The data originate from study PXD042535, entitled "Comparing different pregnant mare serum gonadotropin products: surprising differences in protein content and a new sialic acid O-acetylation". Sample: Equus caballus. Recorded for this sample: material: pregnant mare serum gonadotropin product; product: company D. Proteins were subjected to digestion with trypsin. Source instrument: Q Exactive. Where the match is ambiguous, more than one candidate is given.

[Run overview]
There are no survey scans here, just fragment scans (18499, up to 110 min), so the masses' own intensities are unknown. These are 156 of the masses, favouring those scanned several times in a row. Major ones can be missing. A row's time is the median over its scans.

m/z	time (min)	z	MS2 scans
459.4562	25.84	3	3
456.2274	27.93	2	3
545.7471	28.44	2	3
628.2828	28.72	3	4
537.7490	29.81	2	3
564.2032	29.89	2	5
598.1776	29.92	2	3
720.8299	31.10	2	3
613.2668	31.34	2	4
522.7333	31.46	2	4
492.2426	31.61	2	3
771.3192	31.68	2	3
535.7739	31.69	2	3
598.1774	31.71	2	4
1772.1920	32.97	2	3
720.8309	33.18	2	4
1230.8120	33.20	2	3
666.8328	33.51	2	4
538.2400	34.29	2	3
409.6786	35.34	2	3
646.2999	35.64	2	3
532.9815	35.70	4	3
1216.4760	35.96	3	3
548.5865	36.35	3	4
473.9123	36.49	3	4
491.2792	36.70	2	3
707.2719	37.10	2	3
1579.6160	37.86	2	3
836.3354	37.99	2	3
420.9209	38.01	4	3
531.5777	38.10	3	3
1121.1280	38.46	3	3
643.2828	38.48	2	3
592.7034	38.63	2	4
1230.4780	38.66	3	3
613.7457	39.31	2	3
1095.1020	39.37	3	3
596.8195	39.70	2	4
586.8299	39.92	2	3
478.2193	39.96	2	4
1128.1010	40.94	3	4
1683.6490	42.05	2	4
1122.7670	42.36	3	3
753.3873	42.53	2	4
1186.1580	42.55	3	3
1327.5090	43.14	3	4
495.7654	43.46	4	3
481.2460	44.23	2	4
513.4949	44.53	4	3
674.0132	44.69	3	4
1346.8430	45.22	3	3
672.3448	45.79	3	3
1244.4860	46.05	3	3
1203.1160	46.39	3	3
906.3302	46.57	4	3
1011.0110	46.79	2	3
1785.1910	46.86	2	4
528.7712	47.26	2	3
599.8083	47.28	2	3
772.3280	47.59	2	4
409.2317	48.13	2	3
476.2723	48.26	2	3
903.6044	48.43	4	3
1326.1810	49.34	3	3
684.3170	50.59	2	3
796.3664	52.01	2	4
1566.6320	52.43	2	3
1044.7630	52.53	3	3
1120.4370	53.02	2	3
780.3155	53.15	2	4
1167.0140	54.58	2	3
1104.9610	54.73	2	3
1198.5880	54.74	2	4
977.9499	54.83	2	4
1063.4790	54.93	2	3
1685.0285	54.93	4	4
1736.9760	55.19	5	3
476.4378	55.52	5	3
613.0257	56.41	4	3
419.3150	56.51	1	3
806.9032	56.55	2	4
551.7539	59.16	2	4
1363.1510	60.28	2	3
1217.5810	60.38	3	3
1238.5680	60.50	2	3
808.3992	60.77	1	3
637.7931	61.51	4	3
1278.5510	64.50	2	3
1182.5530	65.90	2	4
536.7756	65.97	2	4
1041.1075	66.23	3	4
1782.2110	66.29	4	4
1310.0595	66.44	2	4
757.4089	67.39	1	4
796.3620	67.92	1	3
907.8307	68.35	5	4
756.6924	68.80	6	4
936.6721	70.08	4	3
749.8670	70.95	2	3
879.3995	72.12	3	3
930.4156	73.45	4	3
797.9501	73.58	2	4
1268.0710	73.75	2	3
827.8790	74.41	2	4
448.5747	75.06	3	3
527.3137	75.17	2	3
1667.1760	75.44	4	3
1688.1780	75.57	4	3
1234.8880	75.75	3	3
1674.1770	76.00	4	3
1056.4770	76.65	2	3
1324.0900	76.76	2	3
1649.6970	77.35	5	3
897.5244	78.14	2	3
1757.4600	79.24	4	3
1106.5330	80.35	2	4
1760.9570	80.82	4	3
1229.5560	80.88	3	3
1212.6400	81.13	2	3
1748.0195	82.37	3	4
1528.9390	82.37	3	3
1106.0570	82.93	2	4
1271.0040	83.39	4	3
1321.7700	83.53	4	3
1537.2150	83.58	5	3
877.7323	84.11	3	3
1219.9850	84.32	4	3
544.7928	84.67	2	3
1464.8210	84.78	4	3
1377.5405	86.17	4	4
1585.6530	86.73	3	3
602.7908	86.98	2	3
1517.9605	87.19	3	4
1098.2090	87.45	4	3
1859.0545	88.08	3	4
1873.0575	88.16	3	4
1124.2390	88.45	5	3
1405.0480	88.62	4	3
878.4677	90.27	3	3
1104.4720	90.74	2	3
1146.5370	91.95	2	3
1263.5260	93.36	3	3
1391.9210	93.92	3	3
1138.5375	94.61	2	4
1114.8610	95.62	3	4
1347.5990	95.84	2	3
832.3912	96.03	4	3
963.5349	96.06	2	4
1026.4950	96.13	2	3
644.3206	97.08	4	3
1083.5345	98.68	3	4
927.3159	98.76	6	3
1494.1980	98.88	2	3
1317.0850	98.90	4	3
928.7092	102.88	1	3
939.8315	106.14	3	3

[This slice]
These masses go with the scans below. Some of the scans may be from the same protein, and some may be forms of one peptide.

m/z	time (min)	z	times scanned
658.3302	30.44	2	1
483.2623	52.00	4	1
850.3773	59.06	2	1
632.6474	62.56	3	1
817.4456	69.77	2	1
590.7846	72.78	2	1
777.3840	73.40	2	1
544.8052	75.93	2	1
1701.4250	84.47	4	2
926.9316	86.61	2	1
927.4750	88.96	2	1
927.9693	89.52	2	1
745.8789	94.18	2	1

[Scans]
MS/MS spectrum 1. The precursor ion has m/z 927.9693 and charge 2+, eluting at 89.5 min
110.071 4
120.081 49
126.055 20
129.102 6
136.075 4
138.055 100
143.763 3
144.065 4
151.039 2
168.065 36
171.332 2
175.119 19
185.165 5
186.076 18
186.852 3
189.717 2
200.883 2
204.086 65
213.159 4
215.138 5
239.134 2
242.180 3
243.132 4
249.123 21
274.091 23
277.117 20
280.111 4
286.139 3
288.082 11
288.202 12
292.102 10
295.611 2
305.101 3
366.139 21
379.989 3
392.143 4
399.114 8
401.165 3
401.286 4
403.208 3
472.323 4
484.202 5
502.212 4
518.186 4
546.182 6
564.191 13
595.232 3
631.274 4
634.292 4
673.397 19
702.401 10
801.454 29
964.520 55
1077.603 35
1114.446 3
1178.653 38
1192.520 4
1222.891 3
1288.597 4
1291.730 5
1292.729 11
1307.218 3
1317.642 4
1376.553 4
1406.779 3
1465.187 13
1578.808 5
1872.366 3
Best hit: FQ(deam)DGDLTLYQSNAILR
Estimated confidence: 0.99
Other candidates: none found
Labelled peaks:
964.520,y8
120.081,F immonium
1178.653,y10
1077.603,y9
801.454,y7
249.123,a2
277.117,b2
673.397,y6
175.119,y1
564.191,b5
288.202,y2
288.082,internal-DGD
546.182,b5-18
1578.808,y14
1291.730,y11
215.138,internal-LT
392.143,b3
401.286,y3
136.075,Y immonium
472.323,y4
401.165,internal-DGDL
286.139,internal-GDL

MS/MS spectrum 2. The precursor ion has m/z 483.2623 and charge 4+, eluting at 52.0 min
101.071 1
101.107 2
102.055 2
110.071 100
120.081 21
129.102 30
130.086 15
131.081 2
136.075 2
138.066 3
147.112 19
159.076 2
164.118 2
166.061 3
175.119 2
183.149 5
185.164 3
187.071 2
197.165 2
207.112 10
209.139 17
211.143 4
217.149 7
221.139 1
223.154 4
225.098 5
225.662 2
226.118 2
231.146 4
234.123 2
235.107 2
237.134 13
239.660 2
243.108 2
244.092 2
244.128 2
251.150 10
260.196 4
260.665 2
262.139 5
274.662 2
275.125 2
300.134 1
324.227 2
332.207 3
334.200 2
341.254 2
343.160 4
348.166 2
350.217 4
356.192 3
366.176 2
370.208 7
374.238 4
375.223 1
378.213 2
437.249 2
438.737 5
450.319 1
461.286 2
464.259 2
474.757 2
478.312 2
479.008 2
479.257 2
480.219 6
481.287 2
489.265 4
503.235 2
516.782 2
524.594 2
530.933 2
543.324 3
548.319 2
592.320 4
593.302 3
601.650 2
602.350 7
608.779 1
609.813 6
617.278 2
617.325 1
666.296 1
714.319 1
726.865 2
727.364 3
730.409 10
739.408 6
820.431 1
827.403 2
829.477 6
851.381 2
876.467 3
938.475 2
Best hit: KVLHSFGEGVHHLDNLK
Estimated confidence: 0.99
Other candidates: none found
Labelled peaks:
110.071,H immonium
129.102,y1-18
120.081,F immonium
147.112,y1
209.139,internal-VH-28
130.086,y1-17
237.134,internal-VH
207.112,internal-SF-28
251.150,internal-LH
602.350,y5
370.208,y6^2
739.408,y6
480.219,internal-HLDN
609.813,y11^2
438.737,y7^2
225.098,internal-HS
489.265,y4
231.146,b4-17^2
223.154,internal-LH-28
374.238,y3
343.160,internal-LDN
211.143,b2-17
260.196,y2
350.217,internal-VLH
727.364,y13^2 iso1
876.467,y7
274.662,b5-17^2
239.660,b4^2
366.176,internal-HLD
516.782,y9^2
275.125,internal-HH
244.092,internal-GEG
187.071,internal-GE
479.008,p-17^4
726.865,y13^2
938.475,b9-17
548.319,b5-17
461.286,b4-17
478.312,b4
235.107,internal-SF
827.403,b15-17^2
324.227,b3-17
102.055,E immonium
503.235,internal-HHLD
341.254,b3
437.249,internal-VLHS
159.076,internal-GE-28
101.107,a1
479.257,p-17^4 iso1
450.319,a4

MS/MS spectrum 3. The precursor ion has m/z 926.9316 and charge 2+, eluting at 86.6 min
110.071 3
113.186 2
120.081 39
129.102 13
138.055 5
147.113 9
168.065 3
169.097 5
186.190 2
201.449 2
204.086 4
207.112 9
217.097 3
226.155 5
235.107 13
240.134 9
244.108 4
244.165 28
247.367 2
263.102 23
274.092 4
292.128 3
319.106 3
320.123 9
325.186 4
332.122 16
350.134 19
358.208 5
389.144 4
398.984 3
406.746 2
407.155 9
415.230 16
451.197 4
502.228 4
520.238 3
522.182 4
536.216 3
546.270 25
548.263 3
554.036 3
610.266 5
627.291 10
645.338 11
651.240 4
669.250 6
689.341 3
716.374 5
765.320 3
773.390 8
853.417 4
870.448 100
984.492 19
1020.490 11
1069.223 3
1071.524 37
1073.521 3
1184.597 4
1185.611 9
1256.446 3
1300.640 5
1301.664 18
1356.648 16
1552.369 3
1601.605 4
Best hit: FDSFGDLSNPGAVMGNPK
Estimated confidence: 0.99
Other candidates: none found
Labelled peaks:
870.448,y9
120.081,F immonium
1071.524,y11
244.165,y2
546.270,y5
263.102,b2
350.134,b3
984.492,y10
1356.648,y14
415.230,y4
332.122,b3-18
129.102,y1-18
235.107,a2
645.338,y6
407.155,internal-DSFG
320.123,internal-FGD
147.113,y1
773.390,y8
669.250,b6
226.155,y2-18
716.374,y7
358.208,y3
325.186,internal-PGAV
853.417,y9-17
1184.597,y12
651.240,b6-18
292.128,internal-SFG
536.216,b5-18

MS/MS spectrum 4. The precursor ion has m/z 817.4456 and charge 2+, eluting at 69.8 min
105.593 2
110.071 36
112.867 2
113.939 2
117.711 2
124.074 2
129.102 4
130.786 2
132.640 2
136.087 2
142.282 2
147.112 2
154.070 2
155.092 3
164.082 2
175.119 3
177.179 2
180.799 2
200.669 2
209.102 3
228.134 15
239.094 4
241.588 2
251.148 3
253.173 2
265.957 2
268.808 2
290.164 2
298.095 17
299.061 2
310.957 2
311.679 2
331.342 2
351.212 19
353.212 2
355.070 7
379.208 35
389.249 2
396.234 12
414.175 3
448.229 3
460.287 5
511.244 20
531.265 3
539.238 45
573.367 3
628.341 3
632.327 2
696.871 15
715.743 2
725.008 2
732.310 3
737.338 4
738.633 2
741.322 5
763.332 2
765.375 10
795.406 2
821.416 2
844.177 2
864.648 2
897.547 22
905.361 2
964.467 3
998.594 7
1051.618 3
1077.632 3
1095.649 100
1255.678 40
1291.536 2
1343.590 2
Best hit: AGLHC(cam)PTPQVIATIR
Estimated confidence: 0.99
Other candidates: none found
Labelled peaks:
1095.649,y10
539.238,b5
1255.678,y11
110.071,H immonium
379.208,b4
897.547,y8
511.244,a5
351.212,a4
298.095,internal-HC(cam)
228.134,internal-QV
696.871,y12^2
998.594,y9
460.287,y4
737.338,b7
251.148,internal-LH
628.341,y11^2
175.119,y1
573.367,y5
1077.632,y10-18
531.265,b10^2
389.249,y3

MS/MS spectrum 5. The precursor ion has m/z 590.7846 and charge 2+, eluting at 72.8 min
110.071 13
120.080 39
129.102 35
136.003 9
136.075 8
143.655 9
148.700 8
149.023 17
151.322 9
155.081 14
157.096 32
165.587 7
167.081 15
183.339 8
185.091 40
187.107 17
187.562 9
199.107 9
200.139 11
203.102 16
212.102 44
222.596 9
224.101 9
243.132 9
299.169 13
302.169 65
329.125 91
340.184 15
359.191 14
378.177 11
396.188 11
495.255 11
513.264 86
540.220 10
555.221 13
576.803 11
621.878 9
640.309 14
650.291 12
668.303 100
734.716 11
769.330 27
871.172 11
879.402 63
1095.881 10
Best hit: C(cam)PAPELPGGPSV
Estimated confidence: 0.85
Other candidates: none found
Labelled peaks:
668.303,b6
329.125,b3
513.264,y6
302.169,y3
879.402,b9
212.102,internal-PGG
185.091,internal-PS
157.096,internal-PS-28
187.107,y2-18
340.184,internal-PEL
167.081,internal-PS-18
155.081,internal-PG
640.309,a6
359.191,y4
555.221,b5
650.291,b6-18
495.255,y6-18
396.188,internal-PGGPS
243.132,internal-EL

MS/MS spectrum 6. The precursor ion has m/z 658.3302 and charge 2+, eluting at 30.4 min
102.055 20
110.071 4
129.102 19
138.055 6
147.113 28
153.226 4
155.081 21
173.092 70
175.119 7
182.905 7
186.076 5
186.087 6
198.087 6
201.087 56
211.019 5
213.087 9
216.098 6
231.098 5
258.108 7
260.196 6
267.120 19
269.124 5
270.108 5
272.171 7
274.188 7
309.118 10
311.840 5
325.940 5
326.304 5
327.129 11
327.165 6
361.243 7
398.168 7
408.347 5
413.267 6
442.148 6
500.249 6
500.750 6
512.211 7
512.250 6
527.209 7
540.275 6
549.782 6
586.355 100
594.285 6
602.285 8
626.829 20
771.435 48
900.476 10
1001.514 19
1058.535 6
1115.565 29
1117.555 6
Best hit: AEGGTEGQPQTIK
Estimated confidence: 0.99
Other candidates: none found
Labelled peaks:
586.355,y5
173.092,a2
201.087,b2
771.435,y7
1115.565,y11
147.113,y1
102.055,E immonium
129.102,y1-18
900.476,y8
213.087,internal-TE-18
527.209,b6-18
258.108,b3
361.243,y3
398.168,b5-18
260.196,y2
186.087,internal-GQ
327.165,internal-PQT
198.087,internal-GGT-18
216.098,internal-GGT
231.098,internal-TE

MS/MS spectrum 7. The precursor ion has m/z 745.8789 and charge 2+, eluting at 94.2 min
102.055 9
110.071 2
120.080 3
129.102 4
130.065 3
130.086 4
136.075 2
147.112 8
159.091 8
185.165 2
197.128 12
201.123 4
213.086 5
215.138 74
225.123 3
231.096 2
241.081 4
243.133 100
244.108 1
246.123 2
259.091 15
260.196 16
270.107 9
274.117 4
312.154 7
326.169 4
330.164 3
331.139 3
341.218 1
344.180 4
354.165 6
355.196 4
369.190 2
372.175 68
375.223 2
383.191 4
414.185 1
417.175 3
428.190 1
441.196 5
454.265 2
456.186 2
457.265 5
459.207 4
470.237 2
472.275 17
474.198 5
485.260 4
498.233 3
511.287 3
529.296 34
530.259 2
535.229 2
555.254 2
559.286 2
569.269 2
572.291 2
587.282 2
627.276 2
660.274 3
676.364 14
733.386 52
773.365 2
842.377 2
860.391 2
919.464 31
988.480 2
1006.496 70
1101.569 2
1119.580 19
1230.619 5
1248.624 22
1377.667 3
Best hit: ELELKNTWSENK
Estimated confidence: 0.80
Other candidates: none found
Labelled peaks:
243.133,b2
215.138,a2
1006.496,y8
372.175,b3
1248.624,y10
1119.580,y9
102.055,a1
159.091,W immonium
147.112,y1
354.165,b3-18
457.265,a4
1230.619,b10
344.180,a3
355.196,b6-18^2
129.102,y1-18
274.117,internal-WS
485.260,b4
130.086,y1-17
225.123,b2-18
860.391,y7-18
988.480,y8-18
246.123,internal-WS-28
1101.569,b9

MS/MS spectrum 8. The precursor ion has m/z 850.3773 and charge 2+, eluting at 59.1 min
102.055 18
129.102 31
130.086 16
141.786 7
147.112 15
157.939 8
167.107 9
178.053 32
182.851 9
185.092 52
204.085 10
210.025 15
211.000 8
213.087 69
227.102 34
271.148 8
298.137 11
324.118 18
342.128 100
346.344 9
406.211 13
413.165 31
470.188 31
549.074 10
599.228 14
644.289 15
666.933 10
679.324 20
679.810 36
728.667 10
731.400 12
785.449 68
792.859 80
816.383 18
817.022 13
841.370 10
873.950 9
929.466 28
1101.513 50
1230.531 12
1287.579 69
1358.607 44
Best hit: DPEAGEGDLHC(cam)LC(cam)VK
Estimated confidence: 0.99
Other candidates: none found
Labelled peaks:
342.128,b3
792.859,y14^2
213.087,b2
1287.579,y11
185.092,a2
1101.513,y9
1358.607,y12
679.810,y12^2
227.102,internal-PE
413.165,b4
470.188,b5
129.102,y1-18
929.466,y7
679.324,y5
324.118,b3-18
816.383,y6
102.055,E immonium
130.086,y1-17
644.289,y11^2
147.112,y1
599.228,b6
406.211,y3
298.137,internal-PEA
841.370,p-18^2

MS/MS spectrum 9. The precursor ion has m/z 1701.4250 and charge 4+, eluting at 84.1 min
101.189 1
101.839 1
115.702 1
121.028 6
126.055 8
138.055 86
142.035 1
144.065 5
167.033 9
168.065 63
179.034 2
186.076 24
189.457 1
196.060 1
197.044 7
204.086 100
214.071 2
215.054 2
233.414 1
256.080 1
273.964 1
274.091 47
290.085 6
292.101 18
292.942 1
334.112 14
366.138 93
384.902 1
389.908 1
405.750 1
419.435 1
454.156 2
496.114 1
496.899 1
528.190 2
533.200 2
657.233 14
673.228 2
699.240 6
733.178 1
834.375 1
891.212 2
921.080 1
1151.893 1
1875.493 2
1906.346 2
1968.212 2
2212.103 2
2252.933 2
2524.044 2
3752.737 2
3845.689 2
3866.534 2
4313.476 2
Best hit: unidentified

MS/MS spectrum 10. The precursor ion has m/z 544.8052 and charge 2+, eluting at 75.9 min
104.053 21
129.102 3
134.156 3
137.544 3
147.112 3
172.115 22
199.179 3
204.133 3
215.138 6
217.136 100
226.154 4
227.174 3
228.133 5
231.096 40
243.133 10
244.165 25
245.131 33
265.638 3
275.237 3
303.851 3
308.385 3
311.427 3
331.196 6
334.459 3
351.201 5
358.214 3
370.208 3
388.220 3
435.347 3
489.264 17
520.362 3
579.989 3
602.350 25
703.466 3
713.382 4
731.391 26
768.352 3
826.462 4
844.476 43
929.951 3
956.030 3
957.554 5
Best hit: MLLELTGSPK
Estimated confidence: 0.99
Other candidates: none found
Labelled peaks:
217.136,a2
844.476,y8
245.131,b2
731.391,y7
602.350,y6
244.165,y2
104.053,M immonium
489.264,y5
243.133,internal-LE
215.138,internal-LT
331.196,y3
957.554,y9
226.154,y2-18
713.382,y7-18
826.462,y8-18
370.208,y4-18
388.220,y4
358.214,b3
147.112,y1
199.179,internal-LL-28
227.174,internal-LL
129.102,y1-18

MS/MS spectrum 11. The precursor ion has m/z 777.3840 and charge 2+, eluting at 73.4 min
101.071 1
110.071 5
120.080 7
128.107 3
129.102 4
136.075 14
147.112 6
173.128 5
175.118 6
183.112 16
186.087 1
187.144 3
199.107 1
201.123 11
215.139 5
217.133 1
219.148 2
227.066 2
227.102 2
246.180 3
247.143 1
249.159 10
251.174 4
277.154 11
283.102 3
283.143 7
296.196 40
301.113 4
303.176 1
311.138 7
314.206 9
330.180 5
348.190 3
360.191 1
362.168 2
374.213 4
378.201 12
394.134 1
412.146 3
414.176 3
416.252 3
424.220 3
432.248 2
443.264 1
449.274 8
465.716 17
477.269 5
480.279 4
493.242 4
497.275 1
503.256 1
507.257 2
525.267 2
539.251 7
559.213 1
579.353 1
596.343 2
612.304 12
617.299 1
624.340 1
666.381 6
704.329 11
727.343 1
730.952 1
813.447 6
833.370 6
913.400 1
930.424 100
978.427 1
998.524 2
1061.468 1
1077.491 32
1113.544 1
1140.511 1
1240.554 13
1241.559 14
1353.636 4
Best hit: VTLYFPESNEAQR
Estimated confidence: 0.99
Other candidates: none found
Labelled peaks:
930.424,y8
296.196,b3-18
1077.491,y9
465.716,y8^2
183.112,b2-18
136.075,Y immonium
1241.559,y10 iso1
1240.554,y10
378.201,internal-TLY
704.329,y6
277.154,internal-LY
201.123,b2
249.159,internal-LY-28
314.206,b3
449.274,a4
283.143,internal-YF-28
120.080,F immonium
311.138,internal-YF
539.251,y9^2
175.118,y1
833.370,y7
215.139,internal-TL
173.128,a2
477.269,b4
374.213,y3
1353.636,y11
187.144,internal-TL-28
424.220,internal-LYF
525.267,internal-TLYF
227.102,internal-PE
596.343,a5
360.191,internal-TLY-18
617.299,y5
199.107,internal-PE-28
101.071,Q immonium
913.400,y8-17
303.176,y2
624.340,b5
503.256,y4

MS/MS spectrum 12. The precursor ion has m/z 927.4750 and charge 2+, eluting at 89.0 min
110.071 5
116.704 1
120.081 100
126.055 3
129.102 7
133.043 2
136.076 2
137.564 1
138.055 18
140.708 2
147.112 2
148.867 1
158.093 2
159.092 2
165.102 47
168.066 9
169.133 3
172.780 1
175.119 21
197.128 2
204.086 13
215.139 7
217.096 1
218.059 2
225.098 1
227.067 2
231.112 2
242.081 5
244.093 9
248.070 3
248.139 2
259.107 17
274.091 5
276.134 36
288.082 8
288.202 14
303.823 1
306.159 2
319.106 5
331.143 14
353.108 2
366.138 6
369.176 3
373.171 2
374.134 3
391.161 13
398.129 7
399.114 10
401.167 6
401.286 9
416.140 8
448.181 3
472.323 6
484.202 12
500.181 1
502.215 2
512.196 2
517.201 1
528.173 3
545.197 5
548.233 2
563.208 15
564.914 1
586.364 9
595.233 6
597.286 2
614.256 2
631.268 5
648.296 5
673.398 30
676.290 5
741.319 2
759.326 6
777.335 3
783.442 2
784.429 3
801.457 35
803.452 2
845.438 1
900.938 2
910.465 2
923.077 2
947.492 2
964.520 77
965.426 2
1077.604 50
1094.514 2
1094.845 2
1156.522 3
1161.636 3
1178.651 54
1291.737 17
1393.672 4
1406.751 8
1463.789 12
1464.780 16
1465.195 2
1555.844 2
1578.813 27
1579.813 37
Against scan 1, the neutral mass is about 0.99 Da lighter. Shared peaks include that scan's y4, y6, y7, y8, y9, y10, y11 and y14. Shifted by that mass: scan 1's b2 to 276.134, b3 to 391.161, b5 to 563.208.
Best hit: FQDGDLTLYQSNAILR
Estimated confidence: 0.99
Other candidates: none found
Labelled peaks:
120.081,F immonium
964.520,y8
1178.651,y10
1077.604,y9
1579.813,y14 iso1
276.134,b2
801.457,y7
673.398,y6
1578.813,y14
175.119,y1
1291.737,y11
259.107,b2-17
1464.780,y13 iso1
563.208,b5
288.202,y2
391.161,b3
1463.789,y13
244.093,internal-QD
586.364,y5
401.286,y3
288.082,internal-DGD
1406.751,y12
416.140,internal-QDGD
215.139,internal-LT
472.323,y4
401.167,internal-DGDL
759.326,b7-18
545.197,b5-18
648.296,a6
676.290,b6
448.181,b4
784.429,y7-17
777.335,b7
374.134,b3-17
197.128,internal-LT-18
248.139,a2
136.076,Y immonium
783.442,y7-18
158.093,y1-17
947.492,y8-17

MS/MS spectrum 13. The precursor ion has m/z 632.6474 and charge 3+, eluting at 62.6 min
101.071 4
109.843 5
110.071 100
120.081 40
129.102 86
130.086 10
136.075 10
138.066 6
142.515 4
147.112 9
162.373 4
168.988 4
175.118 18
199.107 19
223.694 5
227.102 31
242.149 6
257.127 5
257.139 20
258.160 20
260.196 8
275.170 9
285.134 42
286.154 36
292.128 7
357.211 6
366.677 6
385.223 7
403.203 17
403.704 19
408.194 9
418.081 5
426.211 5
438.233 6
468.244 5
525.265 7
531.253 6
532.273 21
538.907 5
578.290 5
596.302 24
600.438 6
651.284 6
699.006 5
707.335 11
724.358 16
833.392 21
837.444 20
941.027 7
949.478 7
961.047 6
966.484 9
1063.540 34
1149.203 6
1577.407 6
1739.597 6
Best hit: HFGKDFTPELQASYQK
Estimated confidence: 0.99
Other candidates: none found
Labelled peaks:
110.071,H immonium
129.102,y1-18
285.134,b2
120.081,F immonium
1063.540,y9
227.102,internal-PE
596.302,y5
532.273,y9^2
833.392,b7
257.139,a2
837.444,y7
199.107,internal-TP
724.358,y6
707.335,y6-17
136.075,Y immonium
130.086,y1-17
147.112,y1
966.484,y8
275.170,y2
408.194,b7-18^2
525.265,y4
292.128,internal-YQ
438.233,y3
366.677,b6^2
242.149,internal-LQ
468.244,internal-PELQ
578.290,y5-18
101.071,Q immonium

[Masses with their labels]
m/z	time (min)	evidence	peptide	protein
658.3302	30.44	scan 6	AEGGTEGQPQTIK	Receptor-type tyrosine-protein phosphatase eta (A0A3Q2H905)
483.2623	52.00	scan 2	KVLHSFGEGVHHLDNLK	HBB (or a close relative)
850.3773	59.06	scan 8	DPEAGEGDLHC(cam)LC(cam)VK	Multifunctional fusion protein (F6RMK1)
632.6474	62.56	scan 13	HFGKDFTPELQASYQK	HBB (or a close relative)
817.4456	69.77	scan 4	AGLHC(cam)PTPQVIATIR	Multifunctional fusion protein (F6RMK1)
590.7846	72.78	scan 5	C(cam)PAPELPGGPSV	IGHM
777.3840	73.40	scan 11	VTLYFPESNEAQR	Receptor-type tyrosine-protein phosphatase eta (A0A3Q2H905)
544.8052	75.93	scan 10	MLLELTGSPK	Receptor-type tyrosine-protein phosphatase eta (A0A3Q2H905)
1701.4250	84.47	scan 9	unlabelled	-
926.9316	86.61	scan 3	FDSFGDLSNPGAVMGNPK	HBB (or a close relative)
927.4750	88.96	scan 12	FQDGDLTLYQSNAILR	Glutathione S-transferase (A0A9L0RPC4)
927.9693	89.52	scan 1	FQ(deam)DGDLTLYQSNAILR	Glutathione S-transferase (A0A9L0RPC4)
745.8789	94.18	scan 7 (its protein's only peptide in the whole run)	ELELKNTWSENK (uncertain)	PRCC, if the peptide is right (rests on one peptide)

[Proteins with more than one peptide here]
- Scans 2, 3 and 13: 3 peptides of Hemoglobin subunit beta (HBB, P02062). These scans cover residues 42-59, 66-82 and 117-132 of its 146 residues.
- Scans 4 and 8: 2 peptides of Multifunctional fusion protein (LOC100630489, F6RMK1). These scans cover residues 36-50 and 68-82 of its 111 residues.
- Scans 6, 10 and 11: 3 peptides of Receptor-type tyrosine-protein phosphatase eta (A0A3Q2H905). These scans cover residues 346-355, 376-388 and 457-469 of its 1474 residues.